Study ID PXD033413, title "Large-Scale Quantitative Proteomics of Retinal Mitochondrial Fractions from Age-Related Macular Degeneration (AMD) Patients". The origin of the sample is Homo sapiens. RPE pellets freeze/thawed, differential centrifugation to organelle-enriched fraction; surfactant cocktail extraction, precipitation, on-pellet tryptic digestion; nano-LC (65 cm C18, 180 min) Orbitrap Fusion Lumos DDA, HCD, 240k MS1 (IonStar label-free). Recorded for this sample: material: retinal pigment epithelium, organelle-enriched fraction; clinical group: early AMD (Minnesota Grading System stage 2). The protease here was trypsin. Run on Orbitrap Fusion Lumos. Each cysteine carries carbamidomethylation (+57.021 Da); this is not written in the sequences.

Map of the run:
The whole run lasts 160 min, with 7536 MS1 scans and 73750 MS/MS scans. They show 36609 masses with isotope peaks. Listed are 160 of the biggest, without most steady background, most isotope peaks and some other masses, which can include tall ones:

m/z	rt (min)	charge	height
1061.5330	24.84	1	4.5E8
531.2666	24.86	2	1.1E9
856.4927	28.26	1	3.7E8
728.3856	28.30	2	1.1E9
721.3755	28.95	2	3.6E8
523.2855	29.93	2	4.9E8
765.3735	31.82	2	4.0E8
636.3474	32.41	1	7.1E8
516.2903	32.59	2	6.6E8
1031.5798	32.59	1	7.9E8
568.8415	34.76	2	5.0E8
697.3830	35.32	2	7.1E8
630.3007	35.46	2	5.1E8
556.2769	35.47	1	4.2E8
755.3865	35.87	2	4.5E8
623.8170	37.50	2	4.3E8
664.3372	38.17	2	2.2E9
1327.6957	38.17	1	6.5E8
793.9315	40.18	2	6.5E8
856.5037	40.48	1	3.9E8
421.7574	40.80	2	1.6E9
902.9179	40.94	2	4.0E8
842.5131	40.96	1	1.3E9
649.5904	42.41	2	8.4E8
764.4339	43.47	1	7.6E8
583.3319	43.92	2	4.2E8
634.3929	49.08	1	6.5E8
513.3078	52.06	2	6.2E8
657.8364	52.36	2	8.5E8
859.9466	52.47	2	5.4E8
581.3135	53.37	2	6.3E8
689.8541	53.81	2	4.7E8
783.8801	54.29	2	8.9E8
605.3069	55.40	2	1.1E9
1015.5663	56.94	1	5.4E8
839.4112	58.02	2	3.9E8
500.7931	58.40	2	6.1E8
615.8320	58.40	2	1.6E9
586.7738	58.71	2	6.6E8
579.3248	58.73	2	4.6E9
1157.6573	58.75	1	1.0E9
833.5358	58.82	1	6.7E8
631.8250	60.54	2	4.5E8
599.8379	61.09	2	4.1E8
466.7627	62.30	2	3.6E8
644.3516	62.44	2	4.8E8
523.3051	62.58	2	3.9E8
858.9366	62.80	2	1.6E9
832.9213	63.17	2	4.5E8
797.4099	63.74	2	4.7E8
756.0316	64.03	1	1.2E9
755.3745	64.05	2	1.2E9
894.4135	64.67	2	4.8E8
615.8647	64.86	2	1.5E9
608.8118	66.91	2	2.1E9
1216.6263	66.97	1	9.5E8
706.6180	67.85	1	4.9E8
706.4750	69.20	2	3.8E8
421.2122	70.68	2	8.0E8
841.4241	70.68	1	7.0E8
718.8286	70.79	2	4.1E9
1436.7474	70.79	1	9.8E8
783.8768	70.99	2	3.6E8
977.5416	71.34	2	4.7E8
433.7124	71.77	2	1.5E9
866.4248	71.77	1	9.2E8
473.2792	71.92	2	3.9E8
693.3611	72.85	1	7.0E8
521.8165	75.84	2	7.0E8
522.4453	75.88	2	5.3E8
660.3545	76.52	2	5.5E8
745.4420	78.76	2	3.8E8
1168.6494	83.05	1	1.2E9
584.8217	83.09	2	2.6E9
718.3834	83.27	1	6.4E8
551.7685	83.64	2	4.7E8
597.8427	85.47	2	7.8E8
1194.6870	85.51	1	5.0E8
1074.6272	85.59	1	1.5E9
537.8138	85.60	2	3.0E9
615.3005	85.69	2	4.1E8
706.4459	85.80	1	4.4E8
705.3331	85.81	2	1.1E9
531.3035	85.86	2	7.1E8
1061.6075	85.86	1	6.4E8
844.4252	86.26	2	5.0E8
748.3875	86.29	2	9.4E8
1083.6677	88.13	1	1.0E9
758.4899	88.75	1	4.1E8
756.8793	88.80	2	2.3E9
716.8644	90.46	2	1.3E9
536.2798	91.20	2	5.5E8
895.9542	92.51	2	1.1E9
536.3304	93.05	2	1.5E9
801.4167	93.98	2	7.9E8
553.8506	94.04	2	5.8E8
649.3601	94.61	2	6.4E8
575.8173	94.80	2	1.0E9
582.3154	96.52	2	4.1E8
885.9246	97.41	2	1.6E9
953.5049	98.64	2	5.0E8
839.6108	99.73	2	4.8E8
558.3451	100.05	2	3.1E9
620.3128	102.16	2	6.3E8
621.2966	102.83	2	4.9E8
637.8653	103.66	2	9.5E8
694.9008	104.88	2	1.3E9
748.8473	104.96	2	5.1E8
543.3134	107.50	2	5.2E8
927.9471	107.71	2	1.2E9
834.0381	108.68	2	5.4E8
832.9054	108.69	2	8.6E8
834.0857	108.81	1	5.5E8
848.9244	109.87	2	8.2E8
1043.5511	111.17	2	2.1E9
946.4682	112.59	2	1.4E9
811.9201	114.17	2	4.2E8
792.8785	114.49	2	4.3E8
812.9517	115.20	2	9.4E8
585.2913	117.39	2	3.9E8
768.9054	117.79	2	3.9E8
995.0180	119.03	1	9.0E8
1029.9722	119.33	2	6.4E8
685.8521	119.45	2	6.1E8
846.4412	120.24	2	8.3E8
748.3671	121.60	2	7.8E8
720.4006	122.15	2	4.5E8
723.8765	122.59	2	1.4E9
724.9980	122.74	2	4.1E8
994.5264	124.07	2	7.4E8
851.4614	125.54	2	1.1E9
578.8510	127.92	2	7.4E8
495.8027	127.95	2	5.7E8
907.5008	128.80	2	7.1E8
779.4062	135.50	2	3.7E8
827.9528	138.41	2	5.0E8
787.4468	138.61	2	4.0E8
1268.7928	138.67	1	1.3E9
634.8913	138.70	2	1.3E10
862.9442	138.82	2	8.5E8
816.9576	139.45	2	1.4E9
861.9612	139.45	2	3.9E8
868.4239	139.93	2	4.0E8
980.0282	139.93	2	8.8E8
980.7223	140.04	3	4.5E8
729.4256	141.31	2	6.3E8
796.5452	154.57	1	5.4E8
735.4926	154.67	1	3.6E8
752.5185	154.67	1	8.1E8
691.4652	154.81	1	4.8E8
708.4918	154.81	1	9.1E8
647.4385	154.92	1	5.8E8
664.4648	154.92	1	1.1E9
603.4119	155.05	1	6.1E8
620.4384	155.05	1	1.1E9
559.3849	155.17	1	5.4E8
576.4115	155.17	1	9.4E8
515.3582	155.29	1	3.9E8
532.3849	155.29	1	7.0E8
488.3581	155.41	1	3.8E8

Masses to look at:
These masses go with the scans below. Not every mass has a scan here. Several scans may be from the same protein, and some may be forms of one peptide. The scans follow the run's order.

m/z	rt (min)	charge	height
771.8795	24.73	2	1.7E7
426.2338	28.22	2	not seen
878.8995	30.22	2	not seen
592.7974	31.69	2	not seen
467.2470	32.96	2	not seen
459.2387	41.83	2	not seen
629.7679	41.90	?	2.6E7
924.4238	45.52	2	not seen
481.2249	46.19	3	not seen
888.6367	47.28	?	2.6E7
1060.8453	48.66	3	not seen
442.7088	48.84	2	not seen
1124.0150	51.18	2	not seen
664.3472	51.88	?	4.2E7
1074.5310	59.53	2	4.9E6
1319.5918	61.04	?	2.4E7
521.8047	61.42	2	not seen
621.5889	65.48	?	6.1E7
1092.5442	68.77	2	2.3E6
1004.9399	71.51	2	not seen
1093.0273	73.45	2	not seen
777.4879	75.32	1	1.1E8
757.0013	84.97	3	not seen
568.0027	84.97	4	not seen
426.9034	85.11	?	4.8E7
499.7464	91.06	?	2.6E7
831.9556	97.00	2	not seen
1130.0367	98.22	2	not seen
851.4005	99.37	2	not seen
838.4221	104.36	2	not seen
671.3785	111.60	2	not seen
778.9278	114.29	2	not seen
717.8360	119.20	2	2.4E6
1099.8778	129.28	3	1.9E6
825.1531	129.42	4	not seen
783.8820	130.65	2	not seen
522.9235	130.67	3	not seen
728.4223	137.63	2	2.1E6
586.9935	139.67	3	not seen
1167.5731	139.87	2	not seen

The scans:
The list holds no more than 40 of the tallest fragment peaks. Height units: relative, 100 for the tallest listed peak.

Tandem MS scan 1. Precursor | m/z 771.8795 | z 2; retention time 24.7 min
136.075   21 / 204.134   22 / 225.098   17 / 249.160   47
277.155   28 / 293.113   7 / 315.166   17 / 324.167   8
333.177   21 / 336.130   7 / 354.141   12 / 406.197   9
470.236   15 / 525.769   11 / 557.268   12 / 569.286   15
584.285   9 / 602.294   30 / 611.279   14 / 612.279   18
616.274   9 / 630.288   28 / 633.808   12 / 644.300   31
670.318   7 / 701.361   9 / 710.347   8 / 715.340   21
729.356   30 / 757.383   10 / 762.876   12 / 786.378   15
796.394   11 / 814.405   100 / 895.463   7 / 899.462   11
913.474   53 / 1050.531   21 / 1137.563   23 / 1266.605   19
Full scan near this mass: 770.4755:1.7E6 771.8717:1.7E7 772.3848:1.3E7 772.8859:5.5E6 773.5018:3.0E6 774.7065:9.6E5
Peptide candidates:
#1 IYESHVGISSHEGK, 99%
Interpreted peaks:
204.134: y(2)+
333.177: y(3)+
470.236: y(4)+
557.268: y(5)+
644.300: y(6)+
757.383: y(7)+
814.405: y(8)+
913.474: y(9)+
1050.531: y(10)+
525.769: y(10)++
1137.563: y(11)+
569.286: y(11)++
1266.605: y(12)+
633.808: y(12)++
715.340: y(13)++
277.155: b(2)+
406.197: b(3)+
630.288: b(5)+
729.356: b(6)+
786.378: b(7)+
899.462: b(8)+
670.318: b(12)++
315.166: y(3)-H2O+
796.394: y(8)-H2O+
895.463: y(9)-H2O+
612.279: b(5)-H2O+
249.160: a(2)+
602.294: a(5)+
701.361: a(6)+
762.876: precursor-H2O++
225.098: int(SH)
293.113: int(YE)
324.167: int(SHV)
336.130: int(ESH-H2O)
354.141: int(ESH)
136.075: Imm-Y

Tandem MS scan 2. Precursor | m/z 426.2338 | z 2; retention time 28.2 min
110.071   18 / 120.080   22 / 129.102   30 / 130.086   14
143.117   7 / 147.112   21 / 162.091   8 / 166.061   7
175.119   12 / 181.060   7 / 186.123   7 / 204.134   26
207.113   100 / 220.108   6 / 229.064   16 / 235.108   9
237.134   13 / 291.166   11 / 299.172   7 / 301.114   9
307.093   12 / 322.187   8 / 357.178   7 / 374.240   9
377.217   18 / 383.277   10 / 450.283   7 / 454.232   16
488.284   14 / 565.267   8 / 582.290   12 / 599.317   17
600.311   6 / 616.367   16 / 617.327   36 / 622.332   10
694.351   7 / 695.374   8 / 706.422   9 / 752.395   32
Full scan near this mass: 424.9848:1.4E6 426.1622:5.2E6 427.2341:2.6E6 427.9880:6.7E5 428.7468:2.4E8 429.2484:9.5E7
Peptide candidates:
#1 VGLQYSGK, 99%
Interpreted peaks:
147.112: y(1)+
204.134: y(2)+
291.166: y(3)+
454.232: y(4)+
582.290: y(5)+
695.374: y(6)+
752.395: y(7)+
130.086: y(1)-NH3+
186.123: y(2)-H2O+
565.267: y(5)-NH3+
129.102: a(2)+
299.172: int(GLQ)

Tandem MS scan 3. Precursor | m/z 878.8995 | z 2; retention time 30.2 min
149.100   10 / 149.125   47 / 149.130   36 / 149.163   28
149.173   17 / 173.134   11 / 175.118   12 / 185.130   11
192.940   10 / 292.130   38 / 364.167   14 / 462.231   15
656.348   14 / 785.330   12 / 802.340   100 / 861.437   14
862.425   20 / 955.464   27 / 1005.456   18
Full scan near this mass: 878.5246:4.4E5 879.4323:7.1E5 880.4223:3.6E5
Peptide candidates:
#1 YQVAIHQDPPDECGK, 90%
Interpreted peaks:
364.167: y(3)+
802.340: y(7)+
292.130: b(2)+
462.231: b(4)+
955.464: b(8)+
185.130: int(AI)

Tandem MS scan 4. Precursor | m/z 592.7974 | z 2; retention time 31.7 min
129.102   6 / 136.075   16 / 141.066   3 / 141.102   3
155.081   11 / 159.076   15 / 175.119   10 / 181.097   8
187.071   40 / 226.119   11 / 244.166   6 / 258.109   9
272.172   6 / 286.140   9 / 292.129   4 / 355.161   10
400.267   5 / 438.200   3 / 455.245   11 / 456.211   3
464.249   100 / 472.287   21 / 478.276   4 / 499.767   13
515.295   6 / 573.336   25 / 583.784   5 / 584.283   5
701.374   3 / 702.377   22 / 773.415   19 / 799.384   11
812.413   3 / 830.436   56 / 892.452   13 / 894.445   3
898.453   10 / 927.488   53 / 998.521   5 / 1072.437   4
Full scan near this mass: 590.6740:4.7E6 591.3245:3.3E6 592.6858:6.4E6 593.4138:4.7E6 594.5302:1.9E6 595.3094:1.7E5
Peptide candidates:
#1 GEAPGAETPSLR, 99%
Interpreted peaks:
175.119: y(1)+
472.287: y(4)+
573.336: y(5)+
702.377: y(6)+
773.415: y(7)+
830.436: y(8)+
927.488: y(9)+
464.249: y(9)++
998.521: y(10)+
499.767: y(10)++
187.071: b(2)+
258.109: b(3)+
355.161: b(4)+
455.245: y(9)-H2O++
159.076: a(2)+
584.283: precursor-NH3++
155.081: int(PG)
226.119: int(APG)
286.140: int(TPS)
456.211: int(PGAET)

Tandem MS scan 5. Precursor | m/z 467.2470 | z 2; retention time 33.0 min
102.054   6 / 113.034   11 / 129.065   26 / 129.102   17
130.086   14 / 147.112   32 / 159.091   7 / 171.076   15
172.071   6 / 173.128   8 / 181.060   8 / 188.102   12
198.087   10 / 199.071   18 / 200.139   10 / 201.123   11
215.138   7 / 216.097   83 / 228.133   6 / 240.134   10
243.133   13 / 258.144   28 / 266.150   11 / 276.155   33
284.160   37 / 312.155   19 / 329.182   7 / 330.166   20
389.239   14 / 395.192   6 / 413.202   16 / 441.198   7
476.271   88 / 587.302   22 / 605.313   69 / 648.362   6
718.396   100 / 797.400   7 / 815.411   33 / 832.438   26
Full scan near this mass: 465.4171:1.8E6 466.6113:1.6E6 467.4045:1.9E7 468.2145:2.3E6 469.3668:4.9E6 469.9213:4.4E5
Peptide candidates:
#1 QSITDELK, 85%
#2 QSITDLEK, 15%
Two adjacent residues could be the other way round.
Interpreted peaks (best match):
147.112: y(1)+
389.239: y(3)+
605.313: y(5)+
718.396: y(6)+
216.097: b(2)+
329.182: b(3)+
129.102: y(1)-H2O+
130.086: y(1)-NH3+
587.302: y(5)-H2O+
198.087: b(2)-H2O+
199.071: b(2)-NH3+
312.155: b(3)-NH3+
413.202: b(4)-NH3+
188.102: a(2)+
173.128: int(SI-CO)
201.123: int(SI)
215.138: int(IT)
243.133: int(EL)
330.166: int(ITD)
102.054: Imm-E

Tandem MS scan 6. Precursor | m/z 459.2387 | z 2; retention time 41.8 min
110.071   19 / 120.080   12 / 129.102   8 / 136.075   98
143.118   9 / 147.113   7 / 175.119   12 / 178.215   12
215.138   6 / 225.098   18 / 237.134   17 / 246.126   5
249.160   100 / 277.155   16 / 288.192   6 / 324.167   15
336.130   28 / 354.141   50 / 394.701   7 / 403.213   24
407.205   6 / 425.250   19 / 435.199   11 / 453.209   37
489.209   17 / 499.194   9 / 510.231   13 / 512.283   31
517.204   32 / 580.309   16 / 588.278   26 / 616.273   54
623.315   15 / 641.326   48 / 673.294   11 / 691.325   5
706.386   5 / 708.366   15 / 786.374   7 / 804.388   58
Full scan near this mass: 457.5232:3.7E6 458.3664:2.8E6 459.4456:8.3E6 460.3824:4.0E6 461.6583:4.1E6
Against scan 1, this peptide measures about 625.28 Da lighter. The peaks in common include that scan's b(2)+ and b(7)+. Moved by the same mass: scan 1's y(9)+ to 288.192 (y(3)+ here), y(10)+ to 425.250 (y(4)+ here), y(11)+ to 512.283 (y(5)+ here), y(12)+ to 641.326 (y(6)+ here).
Peptide candidates:
#1 IYESHVGI, 99%
Interpreted peaks:
288.192: y(3)+
425.250: y(4)+
512.283: y(5)+
641.326: y(6)+
804.388: y(7)+
277.155: b(2)+
786.374: b(7)+
623.315: y(6)-H2O+
249.160: a(2)+
225.098: int(SH)
237.134: int(HV)
324.167: int(SHV)
336.130: int(ESH-H2O)
354.141: int(ESH)
453.209: int(ESHV)
517.204: int(YESH)
110.071: Imm-H
136.075: Imm-Y

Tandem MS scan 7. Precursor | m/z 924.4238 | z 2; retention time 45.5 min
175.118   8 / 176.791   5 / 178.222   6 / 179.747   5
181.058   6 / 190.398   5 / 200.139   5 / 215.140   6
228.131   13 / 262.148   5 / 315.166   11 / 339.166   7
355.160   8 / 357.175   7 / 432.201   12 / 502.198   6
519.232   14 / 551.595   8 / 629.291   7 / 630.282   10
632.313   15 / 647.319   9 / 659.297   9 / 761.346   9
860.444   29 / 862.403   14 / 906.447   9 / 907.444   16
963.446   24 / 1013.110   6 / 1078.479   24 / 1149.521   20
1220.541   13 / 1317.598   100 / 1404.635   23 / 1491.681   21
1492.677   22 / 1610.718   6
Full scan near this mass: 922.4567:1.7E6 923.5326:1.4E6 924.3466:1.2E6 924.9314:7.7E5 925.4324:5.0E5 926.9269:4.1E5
Peptide candidates:
#1 AGVESSPAADTTELSPCR, 99%
Interpreted peaks:
175.118: y(1)+
432.201: y(3)+
519.232: y(4)+
632.313: y(5)+
761.346: y(6)+
862.403: y(7)+
963.446: y(8)+
1078.479: y(9)+
1149.521: y(10)+
1220.541: y(11)+
1317.598: y(12)+
659.297: y(12)++
1404.635: y(13)+
1491.681: y(14)+
228.131: b(3)+
357.175: b(4)+
502.198: y(4)-NH3+
339.166: b(4)-H2O+
200.139: a(3)+
355.160: int(PAAD)
1492.677: y(14)+ isotope

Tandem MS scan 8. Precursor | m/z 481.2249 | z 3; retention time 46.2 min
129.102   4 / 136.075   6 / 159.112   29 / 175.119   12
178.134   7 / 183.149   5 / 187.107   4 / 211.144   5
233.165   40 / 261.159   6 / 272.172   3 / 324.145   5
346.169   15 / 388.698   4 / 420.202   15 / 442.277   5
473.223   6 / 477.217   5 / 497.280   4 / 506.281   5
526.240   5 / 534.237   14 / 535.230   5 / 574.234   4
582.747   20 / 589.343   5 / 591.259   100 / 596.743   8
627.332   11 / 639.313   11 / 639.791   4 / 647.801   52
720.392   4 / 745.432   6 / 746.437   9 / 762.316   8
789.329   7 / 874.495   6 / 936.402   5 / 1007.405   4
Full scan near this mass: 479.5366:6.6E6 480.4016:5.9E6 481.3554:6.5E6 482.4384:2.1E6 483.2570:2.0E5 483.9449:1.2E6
Peptide candidates:
#1 FLNNFDRDMNR, 99%
Interpreted peaks:
175.119: y(1)+
420.202: y(3)+
535.230: y(4)+
346.169: y(5)++
477.217: y(7)++
534.237: y(8)++
591.259: y(9)++
647.801: y(10)++
261.159: b(2)+
789.329: y(6)-NH3+
936.402: y(7)-NH3+
582.747: y(9)-NH3++
233.165: a(2)+

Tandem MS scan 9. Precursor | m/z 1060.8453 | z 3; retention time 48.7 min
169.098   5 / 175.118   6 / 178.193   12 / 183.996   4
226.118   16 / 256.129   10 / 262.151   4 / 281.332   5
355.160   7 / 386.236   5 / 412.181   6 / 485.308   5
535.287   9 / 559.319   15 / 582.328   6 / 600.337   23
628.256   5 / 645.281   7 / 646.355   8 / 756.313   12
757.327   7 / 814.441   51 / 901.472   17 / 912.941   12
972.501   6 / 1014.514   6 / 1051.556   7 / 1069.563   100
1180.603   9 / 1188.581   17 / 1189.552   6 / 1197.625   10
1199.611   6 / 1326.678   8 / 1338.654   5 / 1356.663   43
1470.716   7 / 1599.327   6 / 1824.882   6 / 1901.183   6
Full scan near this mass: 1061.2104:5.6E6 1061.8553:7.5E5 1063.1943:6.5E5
Peptide candidates:
#1 KASVVDPSTESSPAPQEGSEQPASPASPLSSR, 99%
Interpreted peaks:
175.118: y(1)+
262.151: y(2)+
559.319: y(5)+
646.355: y(6)+
814.441: y(8)+
901.472: y(9)+
972.501: y(10)+
1069.563: y(11)+
535.287: y(11)++
1197.625: y(12)+
1326.678: y(13)+
1470.716: y(15)+
1824.882: y(18)+
912.941: y(18)++
386.236: b(4)+
485.308: b(5)+
600.337: b(6)+
1014.514: b(10)+
1188.581: b(12)+
1356.663: b(14)+
1051.556: y(11)-H2O+
1180.603: y(12)-NH3+
582.328: b(6)-H2O+
1338.654: b(14)-H2O+
169.098: int(PA)
226.118: int(PQ)
256.129: int(SPA)
355.160: int(PQE)
412.181: int(PQEG)
628.256: int(PQEGSE)

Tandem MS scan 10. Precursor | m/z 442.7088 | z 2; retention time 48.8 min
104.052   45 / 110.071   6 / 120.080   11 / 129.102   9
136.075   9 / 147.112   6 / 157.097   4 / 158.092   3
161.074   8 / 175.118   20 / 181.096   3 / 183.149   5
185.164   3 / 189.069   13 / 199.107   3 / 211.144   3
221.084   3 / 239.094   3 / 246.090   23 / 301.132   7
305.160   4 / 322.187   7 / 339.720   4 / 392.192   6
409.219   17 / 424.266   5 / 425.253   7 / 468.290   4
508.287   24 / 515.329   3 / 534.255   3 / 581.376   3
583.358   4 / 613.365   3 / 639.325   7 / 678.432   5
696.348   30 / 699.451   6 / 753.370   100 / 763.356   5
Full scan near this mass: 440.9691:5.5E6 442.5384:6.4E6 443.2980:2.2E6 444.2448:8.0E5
Peptide candidates:
#1 MGGMVSFR, 99%
Interpreted peaks:
175.118: y(1)+
322.187: y(2)+
409.219: y(3)+
508.287: y(4)+
639.325: y(5)+
696.348: y(6)+
753.370: y(7)+
189.069: b(2)+
246.090: b(3)+
158.092: y(1)-NH3+
305.160: y(2)-NH3+
392.192: y(3)-NH3+
161.074: a(2)+
104.052: Imm-M
120.080: Imm-F

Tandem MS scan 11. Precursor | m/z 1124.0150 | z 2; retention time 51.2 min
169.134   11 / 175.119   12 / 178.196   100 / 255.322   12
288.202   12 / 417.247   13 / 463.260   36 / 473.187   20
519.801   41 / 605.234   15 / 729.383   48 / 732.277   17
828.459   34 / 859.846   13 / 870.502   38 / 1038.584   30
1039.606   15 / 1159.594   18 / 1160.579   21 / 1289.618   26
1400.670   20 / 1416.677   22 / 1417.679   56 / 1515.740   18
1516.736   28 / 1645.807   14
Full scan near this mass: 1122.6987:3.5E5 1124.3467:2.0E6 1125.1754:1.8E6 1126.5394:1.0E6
Peptide candidates:
#1 VEDEMQVQECEPEKVEIR, 90%
Interpreted peaks:
175.119: y(1)+
288.202: y(2)+
417.247: y(3)+
870.502: y(7)+
1159.594: y(9)+
1416.677: y(11)+
1515.740: y(12)+
473.187: b(4)+
732.277: b(6)+
1516.736: y(12)+ isotope

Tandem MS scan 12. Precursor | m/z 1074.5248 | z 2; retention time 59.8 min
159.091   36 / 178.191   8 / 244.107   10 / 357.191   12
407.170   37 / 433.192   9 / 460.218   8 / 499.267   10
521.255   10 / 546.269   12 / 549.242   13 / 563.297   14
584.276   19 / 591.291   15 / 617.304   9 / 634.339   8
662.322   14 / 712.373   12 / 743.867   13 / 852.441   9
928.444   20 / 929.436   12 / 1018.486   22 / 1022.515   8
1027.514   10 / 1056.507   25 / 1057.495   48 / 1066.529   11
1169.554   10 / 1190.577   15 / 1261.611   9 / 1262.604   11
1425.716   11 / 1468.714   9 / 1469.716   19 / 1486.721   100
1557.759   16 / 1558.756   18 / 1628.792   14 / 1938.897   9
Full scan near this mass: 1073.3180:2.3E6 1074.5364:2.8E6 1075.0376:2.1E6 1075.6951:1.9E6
Peptide candidates:
#1 YGWLAAPQAYVSEKHEGNK, 99%
Interpreted peaks:
584.276: y(5)+
712.373: y(6)+
928.444: y(8)+
1027.514: y(9)+
1190.577: y(10)+
1261.611: y(11)+
1486.721: y(13)+
743.867: y(13)++
1557.759: y(14)+
1628.792: y(15)+
407.170: b(3)+
591.291: b(5)+
662.322: b(6)+
1468.714: y(13)-H2O+
563.297: a(5)+
244.107: int(GW)
357.191: int(GWL)
460.218: int(PQAY)
159.091: Imm-W
1262.604: y(11)+ isotope
1558.756: y(14)+ isotope

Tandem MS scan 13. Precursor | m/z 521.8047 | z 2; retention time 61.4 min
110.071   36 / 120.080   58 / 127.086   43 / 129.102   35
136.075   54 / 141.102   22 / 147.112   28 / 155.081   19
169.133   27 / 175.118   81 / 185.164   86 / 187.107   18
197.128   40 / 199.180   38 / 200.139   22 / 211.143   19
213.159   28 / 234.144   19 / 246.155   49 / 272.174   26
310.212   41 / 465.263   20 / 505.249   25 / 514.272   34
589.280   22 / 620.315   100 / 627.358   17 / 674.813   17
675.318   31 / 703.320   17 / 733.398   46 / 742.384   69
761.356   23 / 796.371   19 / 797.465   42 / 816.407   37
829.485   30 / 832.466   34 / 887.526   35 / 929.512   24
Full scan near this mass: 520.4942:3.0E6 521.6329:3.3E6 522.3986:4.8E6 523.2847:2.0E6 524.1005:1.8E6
Peptide candidates:
#1 IPVLPYGQR, 99%
Interpreted peaks:
175.118: y(1)+
620.315: y(5)+
733.398: y(6)+
832.466: y(7)+
929.512: y(8)+
465.263: y(8)++
211.143: b(2)+
310.212: b(3)+
505.249: y(4)-H2O+
136.075: Imm-Y

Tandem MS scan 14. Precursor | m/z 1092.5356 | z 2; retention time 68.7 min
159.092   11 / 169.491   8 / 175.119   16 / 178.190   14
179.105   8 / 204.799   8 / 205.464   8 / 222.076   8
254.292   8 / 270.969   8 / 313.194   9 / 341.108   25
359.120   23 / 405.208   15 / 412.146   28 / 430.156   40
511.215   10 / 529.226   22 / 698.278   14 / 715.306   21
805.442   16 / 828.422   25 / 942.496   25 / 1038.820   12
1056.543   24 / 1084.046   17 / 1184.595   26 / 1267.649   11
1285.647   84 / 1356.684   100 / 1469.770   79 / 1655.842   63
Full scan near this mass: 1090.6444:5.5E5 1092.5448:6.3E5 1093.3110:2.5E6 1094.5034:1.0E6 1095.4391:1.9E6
Peptide candidates:
#1 ENDAVWLATQNHSTLVTER, 99%
Interpreted peaks:
175.119: y(1)+
405.208: y(3)+
805.442: y(7)+
942.496: y(8)+
1056.543: y(9)+
1184.595: y(10)+
1285.647: y(11)+
1356.684: y(12)+
1469.770: y(13)+
1655.842: y(14)+
828.422: y(14)++
359.120: b(3)+
430.156: b(4)+
529.226: b(5)+
715.306: b(6)+
1267.649: y(11)-H2O+
341.108: b(3)-H2O+
412.146: b(4)-H2O+
511.215: b(5)-H2O+
698.278: b(6)-NH3+
159.092: Imm-W

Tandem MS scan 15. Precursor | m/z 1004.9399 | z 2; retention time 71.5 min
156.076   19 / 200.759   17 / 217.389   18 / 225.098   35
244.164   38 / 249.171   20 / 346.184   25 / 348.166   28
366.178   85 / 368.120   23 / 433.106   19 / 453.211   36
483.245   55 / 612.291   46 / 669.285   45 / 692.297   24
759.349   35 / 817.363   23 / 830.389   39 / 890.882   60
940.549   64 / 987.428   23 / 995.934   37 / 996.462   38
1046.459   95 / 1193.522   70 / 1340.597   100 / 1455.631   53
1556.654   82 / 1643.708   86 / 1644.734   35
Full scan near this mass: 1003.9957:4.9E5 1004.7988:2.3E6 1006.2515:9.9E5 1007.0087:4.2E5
Peptide candidates:
#1 LDHSTDFFSEAFEHNGR, 99%
Interpreted peaks:
346.184: y(3)+
483.245: y(4)+
612.291: y(5)+
759.349: y(6)+
830.389: y(7)+
1046.459: y(9)+
1193.522: y(10)+
1340.597: y(11)+
1455.631: y(12)+
1556.654: y(13)+
1643.708: y(14)+
890.882: y(15)++
366.178: b(3)+
453.211: b(4)+
669.285: b(6)+
348.166: b(3)-H2O+
995.934: precursor-H2O++
225.098: int(HS)

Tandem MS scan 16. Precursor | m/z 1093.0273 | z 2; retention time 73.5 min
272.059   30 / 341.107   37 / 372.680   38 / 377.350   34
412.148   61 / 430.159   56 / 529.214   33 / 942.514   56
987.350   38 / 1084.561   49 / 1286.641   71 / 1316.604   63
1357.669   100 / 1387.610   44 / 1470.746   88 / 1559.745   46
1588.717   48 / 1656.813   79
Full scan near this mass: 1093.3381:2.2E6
Against scan 14, the neutral mass is about 0.98 Da heavier. The peaks in common include that scan's b(4)+ and y(8)+. Shifted by that mass: that scan's y(11)+ to 1286.641, y(12)+ to 1357.669, y(13)+ to 1470.746, y(14)+ to 1656.813.
Peptide candidates:
#1 ENDAVWLATQN(deam)HSTLVTER, 80%
#2 ENDAVWLATQ(deam)NHSTLVTER, 5%
Positional isomers that this scan does not fully resolve.
Interpreted peaks (best match):
942.514: y(8)+
1286.641: y(11)+
1357.669: y(12)+
1470.746: y(13)+
1656.813: y(14)+
430.159: b(4)+
341.107: b(3)-H2O+
412.148: b(4)-H2O+

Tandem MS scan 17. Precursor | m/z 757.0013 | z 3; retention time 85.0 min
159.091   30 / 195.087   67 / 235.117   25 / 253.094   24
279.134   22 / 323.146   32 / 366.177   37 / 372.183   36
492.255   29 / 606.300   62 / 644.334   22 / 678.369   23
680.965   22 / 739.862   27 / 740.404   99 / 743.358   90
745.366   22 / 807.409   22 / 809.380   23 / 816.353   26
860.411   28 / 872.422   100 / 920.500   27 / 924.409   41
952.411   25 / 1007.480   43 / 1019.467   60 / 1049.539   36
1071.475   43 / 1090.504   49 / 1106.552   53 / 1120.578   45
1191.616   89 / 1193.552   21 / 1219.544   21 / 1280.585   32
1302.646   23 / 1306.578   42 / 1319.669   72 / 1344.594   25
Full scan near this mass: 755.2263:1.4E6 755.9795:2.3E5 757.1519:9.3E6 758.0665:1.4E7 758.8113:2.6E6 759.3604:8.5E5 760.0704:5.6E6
Relative to scan 15, the neutral mass is about 260.12 Da heavier. The peaks in common include scan 15's b(3)+. Moved by the same mass: that scan's y(3)+ to 606.300 (y(5)+ here), y(4)+ to 743.358 (y(6)+ here), y(6)+ to 1019.467 (y(8)+ here), y(7)+ to 1090.504 (y(9)+ here), y(9)+ to 1306.578 (y(11)+ here).
Peptide candidates:
#1 LDHSTDFFSEAFEHNGRPY, 99%
Interpreted peaks:
279.134: y(2)+
492.255: y(4)+
606.300: y(5)+
743.358: y(6)+
372.183: y(6)++
1019.467: y(8)+
1090.504: y(9)+
1219.544: y(10)+
1306.578: y(11)+
952.411: y(16)++
680.965: y(17)+++
366.177: b(3)+
816.353: b(7)+

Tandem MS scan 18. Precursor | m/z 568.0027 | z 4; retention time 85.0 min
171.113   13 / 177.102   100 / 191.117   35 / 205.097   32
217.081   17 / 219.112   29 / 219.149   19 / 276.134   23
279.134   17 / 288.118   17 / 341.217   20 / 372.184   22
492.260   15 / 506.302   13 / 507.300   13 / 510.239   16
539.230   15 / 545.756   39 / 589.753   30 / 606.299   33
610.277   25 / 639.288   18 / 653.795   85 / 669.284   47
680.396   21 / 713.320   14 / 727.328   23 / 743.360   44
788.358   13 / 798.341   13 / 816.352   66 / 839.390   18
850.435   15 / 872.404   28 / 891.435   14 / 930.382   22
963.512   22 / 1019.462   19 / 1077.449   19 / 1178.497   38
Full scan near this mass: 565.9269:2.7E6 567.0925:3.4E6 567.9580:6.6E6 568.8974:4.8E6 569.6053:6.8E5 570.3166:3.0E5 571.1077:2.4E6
The same neutral mass as scan 17, in a different charge state and at about the same time. The peaks in common include that scan's b(7)+, y(2)+, y(4)+, y(5)+, y(6)+, y(6)++ and y(8)+.
Peptide candidates:
#1 LDHSTDFFSEAFEHNGRPY, 99%
Interpreted peaks:
279.134: y(2)+
492.260: y(4)+
606.299: y(5)+
743.360: y(6)+
372.184: y(6)++
872.404: y(7)+
1019.462: y(8)+
510.239: y(8)++
545.756: y(9)++
610.277: y(10)++
653.795: y(11)++
727.328: y(12)++
669.284: b(6)+
816.352: b(7)+
798.341: b(7)-H2O+
788.358: a(7)+
191.117: int(AF-CO)
217.081: int(TD)
219.112: int(AF)
288.118: int(SEA)

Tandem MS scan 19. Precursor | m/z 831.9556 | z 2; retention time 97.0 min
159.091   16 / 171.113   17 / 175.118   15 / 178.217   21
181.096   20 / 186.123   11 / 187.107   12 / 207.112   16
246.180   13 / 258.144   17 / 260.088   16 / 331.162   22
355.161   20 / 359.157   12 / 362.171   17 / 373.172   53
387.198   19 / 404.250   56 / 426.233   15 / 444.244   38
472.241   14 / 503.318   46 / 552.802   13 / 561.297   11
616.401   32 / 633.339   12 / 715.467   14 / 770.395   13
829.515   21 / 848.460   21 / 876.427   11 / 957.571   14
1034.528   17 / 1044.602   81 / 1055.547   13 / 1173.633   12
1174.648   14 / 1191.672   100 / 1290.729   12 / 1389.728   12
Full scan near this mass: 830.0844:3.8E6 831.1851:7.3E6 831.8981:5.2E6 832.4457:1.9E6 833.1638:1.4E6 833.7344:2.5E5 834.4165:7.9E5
Peptide candidates:
#1 LGSDVFSQNVIVGTVK, 99%
Interpreted peaks:
246.180: y(2)+
404.250: y(4)+
503.318: y(5)+
616.401: y(6)+
715.467: y(7)+
829.515: y(8)+
957.571: y(9)+
1044.602: y(10)+
1191.672: y(11)+
1290.729: y(12)+
171.113: b(2)+
258.144: b(3)+
373.172: b(4)+
472.241: b(5)+
1174.648: y(11)-NH3+
355.161: b(4)-H2O+
444.244: a(5)+
260.088: int(GSD)
359.157: int(GSDV)
362.171: int(DVF)

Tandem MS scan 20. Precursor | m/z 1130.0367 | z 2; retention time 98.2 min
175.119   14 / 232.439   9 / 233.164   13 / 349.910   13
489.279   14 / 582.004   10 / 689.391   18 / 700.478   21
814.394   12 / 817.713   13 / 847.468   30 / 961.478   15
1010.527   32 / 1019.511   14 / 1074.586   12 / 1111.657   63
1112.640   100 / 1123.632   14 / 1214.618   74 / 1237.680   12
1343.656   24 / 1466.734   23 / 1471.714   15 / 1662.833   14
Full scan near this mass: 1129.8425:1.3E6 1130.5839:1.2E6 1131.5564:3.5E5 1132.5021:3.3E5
Peptide candidates:
#1 QDGTLCLQEPGVFPQEVADR, 90%
Interpreted peaks:
175.119: y(1)+
814.394: y(7)+
961.478: y(8)+
1214.618: y(11)+
1343.656: y(12)+
1471.714: y(13)+
Probable co-eluting peptide: FIEAGQFNDNLYGTSIQSVR, 2+, precursor 1130.05. Ions: y(4)+ 489.279, y(6)+ 689.391, y(8)+ 847.468, y(9)+ 1010.527

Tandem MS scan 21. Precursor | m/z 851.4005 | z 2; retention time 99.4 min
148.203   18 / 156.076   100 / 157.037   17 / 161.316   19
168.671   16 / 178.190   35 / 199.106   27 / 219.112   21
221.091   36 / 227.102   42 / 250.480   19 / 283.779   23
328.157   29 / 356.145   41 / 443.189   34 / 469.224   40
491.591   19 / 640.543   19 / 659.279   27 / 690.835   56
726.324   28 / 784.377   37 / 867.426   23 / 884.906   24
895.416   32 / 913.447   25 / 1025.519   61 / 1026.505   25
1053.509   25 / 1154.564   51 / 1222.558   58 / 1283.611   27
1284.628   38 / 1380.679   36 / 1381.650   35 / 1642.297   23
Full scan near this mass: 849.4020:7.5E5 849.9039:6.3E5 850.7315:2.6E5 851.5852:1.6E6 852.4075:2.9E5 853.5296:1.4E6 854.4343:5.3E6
Peptide candidates:
#1 YGTPEELQELVDTAH, 99%
Interpreted peaks:
156.076: y(1)+
328.157: y(3)+
443.189: y(4)+
784.377: y(7)+
1025.519: y(9)+
1154.564: y(10)+
1283.611: y(11)+
1380.679: y(12)+
690.835: y(12)++
221.091: b(2)+
895.416: y(8)-NH3+
659.279: b(6)-H2O+
199.106: int(TP)
227.102: int(PE)
356.145: int(PEE)
469.224: int(PEEL)
726.324: int(PEELQE)

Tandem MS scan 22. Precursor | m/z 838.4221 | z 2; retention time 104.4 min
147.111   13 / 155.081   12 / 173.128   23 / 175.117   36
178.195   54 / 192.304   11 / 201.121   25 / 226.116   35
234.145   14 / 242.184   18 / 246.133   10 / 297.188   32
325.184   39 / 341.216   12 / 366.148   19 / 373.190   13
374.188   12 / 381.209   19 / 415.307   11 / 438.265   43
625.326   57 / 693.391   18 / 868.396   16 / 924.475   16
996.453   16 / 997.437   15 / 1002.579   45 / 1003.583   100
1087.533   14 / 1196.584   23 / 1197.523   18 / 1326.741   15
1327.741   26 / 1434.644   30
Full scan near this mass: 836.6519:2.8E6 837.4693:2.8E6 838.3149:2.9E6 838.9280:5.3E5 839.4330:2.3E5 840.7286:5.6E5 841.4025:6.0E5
Peptide candidates:
#1 LKTDMYEGLPFFSK, 99%
Interpreted peaks:
147.111: y(1)+
234.145: y(2)+
381.209: y(3)+
625.326: y(5)+
924.475: y(8)+
1087.533: y(9)+
1434.644: y(12)+
242.184: b(2)+

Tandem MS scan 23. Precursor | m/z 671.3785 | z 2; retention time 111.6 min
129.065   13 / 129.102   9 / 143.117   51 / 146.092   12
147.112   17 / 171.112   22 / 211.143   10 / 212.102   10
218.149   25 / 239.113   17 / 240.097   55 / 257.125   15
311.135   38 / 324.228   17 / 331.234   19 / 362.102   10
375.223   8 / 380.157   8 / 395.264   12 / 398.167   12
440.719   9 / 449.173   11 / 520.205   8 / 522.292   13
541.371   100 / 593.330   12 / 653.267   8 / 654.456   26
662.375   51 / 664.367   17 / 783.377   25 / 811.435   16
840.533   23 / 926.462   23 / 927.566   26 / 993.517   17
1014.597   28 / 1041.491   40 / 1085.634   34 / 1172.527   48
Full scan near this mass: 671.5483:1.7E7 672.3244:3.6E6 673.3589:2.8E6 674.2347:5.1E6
Peptide candidates:
#1 QQASSWLPLLAK, 99%
Interpreted peaks:
147.112: y(1)+
218.149: y(2)+
331.234: y(3)+
541.371: y(5)+
654.456: y(6)+
840.533: y(7)+
927.566: y(8)+
1014.597: y(9)+
1085.634: y(10)+
257.125: b(2)+
129.102: y(1)-H2O+
239.113: b(2)-H2O+
240.097: b(2)-NH3+
311.135: b(3)-NH3+
398.167: b(4)-NH3+
783.377: b(7)-H2O+
993.517: b(9)-H2O+
662.375: precursor-H2O++
211.143: int(LP)
324.228: int(LPL)
395.264: int(PLLA)
Probable co-eluting peptide: AVMDDFAAFVEK, 2+, precursor 671.82. Ions: b(2)+ 171.112, y(3)+ 375.223, y(4)+ 522.292, y(5)+ 593.330, y(6)+ 664.367, y(7)+ 811.435, y(8)+ 926.462, y(9)+ 1041.491, y(10)+ 1172.527

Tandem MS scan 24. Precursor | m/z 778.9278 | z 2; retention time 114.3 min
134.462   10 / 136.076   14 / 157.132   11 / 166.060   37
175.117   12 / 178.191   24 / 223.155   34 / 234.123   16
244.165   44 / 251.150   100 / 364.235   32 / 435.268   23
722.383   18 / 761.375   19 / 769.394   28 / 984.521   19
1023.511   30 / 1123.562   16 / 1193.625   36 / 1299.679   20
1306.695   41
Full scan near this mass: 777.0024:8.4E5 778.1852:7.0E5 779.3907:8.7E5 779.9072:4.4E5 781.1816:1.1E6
Peptide candidates:
#1 IHLAVTEMASLFPK, 90%
Interpreted peaks:
244.165: y(2)+
1023.511: y(9)+
1193.625: y(11)+
1306.695: y(12)+
722.383: y(13)++
251.150: b(2)+
364.235: b(3)+
435.268: b(4)+
223.155: a(2)+

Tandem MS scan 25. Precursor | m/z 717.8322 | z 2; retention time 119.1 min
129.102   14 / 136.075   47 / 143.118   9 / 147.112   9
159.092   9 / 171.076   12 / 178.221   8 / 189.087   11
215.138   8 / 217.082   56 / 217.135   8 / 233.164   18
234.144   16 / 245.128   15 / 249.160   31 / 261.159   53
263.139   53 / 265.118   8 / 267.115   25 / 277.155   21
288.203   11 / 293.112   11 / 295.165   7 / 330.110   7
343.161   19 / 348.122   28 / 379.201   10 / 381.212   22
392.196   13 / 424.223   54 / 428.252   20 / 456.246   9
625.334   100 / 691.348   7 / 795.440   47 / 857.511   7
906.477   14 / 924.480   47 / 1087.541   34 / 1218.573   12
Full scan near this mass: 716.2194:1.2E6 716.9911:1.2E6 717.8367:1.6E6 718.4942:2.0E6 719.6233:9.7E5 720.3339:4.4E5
Relative to scan 22, this peptide measures about 241.18 Da lighter. Shared peaks include scan 22's y(1)+, y(2)+, y(3)+, y(5)+, y(8)+ and y(9)+.
Peptide candidates:
#1 TDMYEGLPFFSK, 99%
Interpreted peaks:
147.112: y(1)+
234.144: y(2)+
381.212: y(3)+
625.334: y(5)+
795.440: y(7)+
924.480: y(8)+
1087.541: y(9)+
1218.573: y(10)+
217.082: b(2)+
348.122: b(3)+
129.102: y(1)-H2O+
906.477: y(8)-H2O+
330.110: b(3)-H2O+
189.087: a(2)+
217.135: int(PF-CO)
245.128: int(PF)
265.118: int(YE-CO)
293.112: int(YE)
392.196: int(PFF)
136.075: Imm-Y

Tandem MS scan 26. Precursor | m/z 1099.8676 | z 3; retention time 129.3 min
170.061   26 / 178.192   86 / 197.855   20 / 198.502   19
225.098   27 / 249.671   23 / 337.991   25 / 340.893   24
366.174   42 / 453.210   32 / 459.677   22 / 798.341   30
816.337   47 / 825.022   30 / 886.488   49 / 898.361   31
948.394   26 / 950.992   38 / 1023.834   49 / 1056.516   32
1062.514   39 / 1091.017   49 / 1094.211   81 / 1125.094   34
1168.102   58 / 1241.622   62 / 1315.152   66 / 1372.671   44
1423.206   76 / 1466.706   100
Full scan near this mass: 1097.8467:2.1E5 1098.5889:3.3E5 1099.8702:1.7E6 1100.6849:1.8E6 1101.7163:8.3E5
Compared with scan 17, this peptide measures about 1028.60 Da heavier. The peaks in common include scan 17's b(3)+ and b(7)+. Moved by the same mass, divided by the ion's charge: scan 17's y(6)++ to 886.488 (y(15)++ here), y(16)++ to 1466.706 (y(25)++ here), y(17)+++ to 1023.834 (y(26)+++ here).
Peptide candidates:
#1 LDHSTDFFSEAFEHNGRPYSLLVYIPSR, 90%
Interpreted peaks:
886.488: y(15)++
950.992: y(16)++
1168.102: y(20)++
1241.622: y(21)++
1315.152: y(22)++
1372.671: y(23)++
1423.206: y(24)++
1466.706: y(25)++
1023.834: y(26)+++
366.174: b(3)+
453.210: b(4)+
816.337: b(7)+
798.341: b(7)-H2O+
1094.211: precursor-NH3+++
225.098: int(HS)

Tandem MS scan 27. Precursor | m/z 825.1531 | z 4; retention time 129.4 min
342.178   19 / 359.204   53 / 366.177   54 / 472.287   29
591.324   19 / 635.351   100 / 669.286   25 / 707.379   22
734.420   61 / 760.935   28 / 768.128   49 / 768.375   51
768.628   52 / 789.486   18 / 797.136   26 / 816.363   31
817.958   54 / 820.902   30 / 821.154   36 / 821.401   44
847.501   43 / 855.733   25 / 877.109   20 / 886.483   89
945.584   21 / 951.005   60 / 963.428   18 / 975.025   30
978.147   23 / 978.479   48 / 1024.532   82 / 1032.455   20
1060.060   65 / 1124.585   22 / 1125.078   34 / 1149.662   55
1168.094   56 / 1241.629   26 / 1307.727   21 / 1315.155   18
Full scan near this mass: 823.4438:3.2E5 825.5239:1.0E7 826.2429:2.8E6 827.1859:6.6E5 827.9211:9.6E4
The same neutral mass as scan 26, in a different charge state and at about the same time. Recurring here: scan 26's b(3)+, y(15)++, y(16)++, y(20)++, y(21)++ and y(22)++.
Peptide candidates:
#1 LDHSTDFFSEAFEHNGRPYSLLVYIPSR, 99%
Interpreted peaks:
359.204: y(3)+
472.287: y(4)+
635.351: y(5)+
734.420: y(6)+
847.501: y(7)+
1307.727: y(11)+
760.935: y(13)++
817.958: y(14)++
886.483: y(15)++
591.324: y(15)+++
951.005: y(16)++
1024.532: y(17)++
1060.060: y(18)++
1124.585: y(19)++
1168.094: y(20)++
1241.629: y(21)++
1315.155: y(22)++
877.109: y(22)+++
978.147: y(25)+++
768.128: y(26)++++
366.177: b(3)+
669.286: b(6)+
816.363: b(7)+
963.428: b(8)+
342.178: y(3)-NH3+
1032.455: b(9)-H2O+
820.902: precursor-NH3++++
768.375: y(26)++++ isotope
768.628: y(26)++++ 2nd isotope
821.154: precursor-NH3++++ isotope
821.401: precursor-NH3++++ 2nd isotope
978.479: y(25)+++ isotope
1125.078: y(19)++ isotope

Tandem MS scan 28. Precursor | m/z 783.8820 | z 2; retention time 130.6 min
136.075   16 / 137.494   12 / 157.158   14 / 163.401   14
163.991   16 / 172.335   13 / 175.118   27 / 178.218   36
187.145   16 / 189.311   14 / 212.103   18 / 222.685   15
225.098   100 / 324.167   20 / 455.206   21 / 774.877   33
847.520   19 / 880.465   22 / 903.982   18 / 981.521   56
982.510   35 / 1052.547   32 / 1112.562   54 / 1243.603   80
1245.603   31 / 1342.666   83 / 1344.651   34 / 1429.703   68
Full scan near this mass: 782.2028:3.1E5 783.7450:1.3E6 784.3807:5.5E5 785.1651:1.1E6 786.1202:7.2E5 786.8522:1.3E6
Peptide candidates:
#1 HSVMMTFLSNMLR, 99%
Interpreted peaks:
175.118: y(1)+
880.465: y(7)+
981.521: y(8)+
1112.562: y(9)+
1243.603: y(10)+
1342.666: y(11)+
1429.703: y(12)+
225.098: b(2)+
324.167: b(3)+
455.206: b(4)+
774.877: precursor-H2O++

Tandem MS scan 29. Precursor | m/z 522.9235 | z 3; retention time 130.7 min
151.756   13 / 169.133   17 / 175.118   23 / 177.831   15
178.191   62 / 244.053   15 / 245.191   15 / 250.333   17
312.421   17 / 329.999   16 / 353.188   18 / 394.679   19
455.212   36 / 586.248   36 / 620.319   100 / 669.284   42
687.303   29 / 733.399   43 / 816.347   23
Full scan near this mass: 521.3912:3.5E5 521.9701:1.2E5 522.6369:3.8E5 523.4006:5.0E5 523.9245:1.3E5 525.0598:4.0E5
Peptide candidates:
#1 HSVMMTFLSNMLR, 99%
Interpreted peaks:
175.118: y(1)+
620.319: y(5)+
733.399: y(6)+
455.212: b(4)+
586.248: b(5)+
687.303: b(6)+
669.284: b(6)-H2O+
816.347: b(7)-H2O+

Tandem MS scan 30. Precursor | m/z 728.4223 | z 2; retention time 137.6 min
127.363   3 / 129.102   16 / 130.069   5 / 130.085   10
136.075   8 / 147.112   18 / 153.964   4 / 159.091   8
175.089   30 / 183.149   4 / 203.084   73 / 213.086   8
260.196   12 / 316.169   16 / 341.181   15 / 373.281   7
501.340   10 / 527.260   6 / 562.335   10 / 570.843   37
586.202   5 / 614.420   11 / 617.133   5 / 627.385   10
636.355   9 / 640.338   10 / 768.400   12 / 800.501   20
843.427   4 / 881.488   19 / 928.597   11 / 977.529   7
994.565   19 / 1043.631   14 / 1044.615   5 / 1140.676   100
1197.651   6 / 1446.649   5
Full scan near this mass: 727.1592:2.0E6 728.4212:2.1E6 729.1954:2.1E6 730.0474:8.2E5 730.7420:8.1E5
Peptide candidates:
#1 MAIPDKWIQLLK, 99%
Interpreted peaks:
147.112: y(1)+
260.196: y(2)+
373.281: y(3)+
501.340: y(4)+
614.420: y(5)+
800.501: y(6)+
928.597: y(7)+
1043.631: y(8)+
1140.676: y(9)+
570.843: y(9)++
627.385: y(10)++
203.084: b(2)+
316.169: b(3)+
129.102: y(1)-H2O+
130.085: y(1)-NH3+
562.335: y(9)-NH3++
175.089: a(2)+
213.086: int(PD)
341.181: int(PDK)
527.260: int(PDKW)
768.400: int(PDKWIQ)
159.091: Imm-W

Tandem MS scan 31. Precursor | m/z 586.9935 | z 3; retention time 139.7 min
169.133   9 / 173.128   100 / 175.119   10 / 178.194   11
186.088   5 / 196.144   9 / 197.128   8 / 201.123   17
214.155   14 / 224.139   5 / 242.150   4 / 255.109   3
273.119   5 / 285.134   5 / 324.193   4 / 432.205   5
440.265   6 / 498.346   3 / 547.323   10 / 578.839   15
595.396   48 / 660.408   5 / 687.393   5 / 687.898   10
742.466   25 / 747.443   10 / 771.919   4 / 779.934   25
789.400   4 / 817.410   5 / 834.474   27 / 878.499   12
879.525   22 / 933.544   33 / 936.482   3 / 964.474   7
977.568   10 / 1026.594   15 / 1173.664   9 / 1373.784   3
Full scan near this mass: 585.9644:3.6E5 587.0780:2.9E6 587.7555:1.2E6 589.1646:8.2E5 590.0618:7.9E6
Peptide candidates:
#1 SLGQSLFFHFPPLLR, 99%
Interpreted peaks:
175.119: y(1)+
498.346: y(4)+
595.396: y(5)+
742.466: y(6)+
879.525: y(7)+
440.265: y(7)++
1026.594: y(8)+
1173.664: y(9)+
1373.784: y(11)+
687.393: y(11)++
779.934: y(13)++
201.123: b(2)+
173.128: a(2)+
186.088: int(GQ)
255.109: int(GQS-H2O)
273.119: int(GQS)
285.134: int(FH)
432.205: int(FFH)

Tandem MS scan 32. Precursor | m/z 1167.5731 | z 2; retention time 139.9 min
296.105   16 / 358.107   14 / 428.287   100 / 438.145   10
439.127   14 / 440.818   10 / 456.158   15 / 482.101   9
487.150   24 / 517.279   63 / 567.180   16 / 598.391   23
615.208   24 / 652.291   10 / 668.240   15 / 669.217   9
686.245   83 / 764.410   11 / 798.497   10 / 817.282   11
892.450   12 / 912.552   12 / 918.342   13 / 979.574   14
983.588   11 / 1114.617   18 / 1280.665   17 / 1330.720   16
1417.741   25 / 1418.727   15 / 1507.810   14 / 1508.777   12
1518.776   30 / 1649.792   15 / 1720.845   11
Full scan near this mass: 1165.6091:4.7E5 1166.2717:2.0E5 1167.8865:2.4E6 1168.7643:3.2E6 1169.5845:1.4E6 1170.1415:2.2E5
Peptide candidates:
#1 CYDQLFVQWDLLHVPCLK, 90%
Interpreted peaks:
517.279: y(4)+
979.574: y(8)+
1507.810: y(12)+
439.127: b(3)+
567.180: b(4)+
296.105: a(2)+

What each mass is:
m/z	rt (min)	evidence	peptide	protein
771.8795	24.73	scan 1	IYESHVGISSHEGK	GBE1
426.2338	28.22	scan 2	VGLQYSGK	ARL8A (or a close relative)
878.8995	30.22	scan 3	YQVAIHQDPPDECGK	ATE1
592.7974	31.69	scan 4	GEAPGAETPSLR	TMUB1
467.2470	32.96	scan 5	QSITDELK	SLMAP
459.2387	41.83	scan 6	IYESHVGI	GBE1
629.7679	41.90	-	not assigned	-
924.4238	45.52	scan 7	AGVESSPAADTTELSPCR	RASGRF2
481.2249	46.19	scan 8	FLNNFDRDMNR	GBE1
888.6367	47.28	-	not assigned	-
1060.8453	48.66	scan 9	KASVVDPSTESSPAPQEGSEQPASPASPLSSR	TBC1D9B
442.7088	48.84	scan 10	MGGMVSFR	ACACA
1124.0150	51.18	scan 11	VEDEMQVQECEPEKVEIR	KANK1
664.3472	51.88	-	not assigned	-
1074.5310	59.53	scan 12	YGWLAAPQAYVSEKHEGNK	GBE1
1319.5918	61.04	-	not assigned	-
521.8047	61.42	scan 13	IPVLPYGQR	KATNIP
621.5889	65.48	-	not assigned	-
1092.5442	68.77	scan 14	ENDAVWLATQNHSTLVTER	GIT1
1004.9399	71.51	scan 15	LDHSTDFFSEAFEHNGR	GBE1
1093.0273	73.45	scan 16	ENDAVWLATQN(deam)HSTLVTER (site uncertain)	GIT1
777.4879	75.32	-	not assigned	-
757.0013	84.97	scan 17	LDHSTDFFSEAFEHNGRPY	GBE1
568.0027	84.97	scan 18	LDHSTDFFSEAFEHNGRPY	GBE1
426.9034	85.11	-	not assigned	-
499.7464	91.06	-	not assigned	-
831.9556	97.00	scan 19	LGSDVFSQNVIVGTVK	PNPLA8
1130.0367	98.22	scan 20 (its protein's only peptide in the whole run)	QDGTLCLQEPGVFPQEVADR	ZYG11B (rests on one peptide)
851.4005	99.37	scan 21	YGTPEELQELVDTAH	GBE1
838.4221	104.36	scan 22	LKTDMYEGLPFFSK	PNPLA8
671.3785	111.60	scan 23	QQASSWLPLLAK	SFRP5
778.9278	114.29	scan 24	IHLAVTEMASLFPK	GIT1
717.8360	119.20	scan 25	TDMYEGLPFFSK	PNPLA8
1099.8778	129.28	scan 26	LDHSTDFFSEAFEHNGRPYSLLVYIPSR	GBE1
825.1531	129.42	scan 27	LDHSTDFFSEAFEHNGRPYSLLVYIPSR	GBE1
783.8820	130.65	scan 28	HSVMMTFLSNMLR	COPG2
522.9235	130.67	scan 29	HSVMMTFLSNMLR	COPG2
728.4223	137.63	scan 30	MAIPDKWIQLLK	GBE1
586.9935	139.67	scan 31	SLGQSLFFHFPPLLR	NOMO2 (or a close relative)
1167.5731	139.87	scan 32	CYDQLFVQWDLLHVPCLK	MPDU1

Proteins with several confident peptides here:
- Scans 1, 6, 8, 12, 15, 17, 18, 21, 26, 27 and 30: 9 peptides of 1,4-alpha-glucan-branching enzyme (GBE1, Q04446). These scans cover residues 199-212, 263-277, 437-448, 579-589, 594-612 and 663-690 of its 702 residues.
- Scans 14, 16 and 24: 2 peptides of ARF GTPase-activating protein GIT1 (GIT1, Q9Y2X7). These scans cover residues 291-309 and 678-691 of its 761 residues.
- Scans 19, 22 and 25: 3 peptides of Calcium-independent phospholipase A2-gamma (PNPLA8, Q9NP80). These scans cover residues 509-524 and 768-781 of its 782 residues.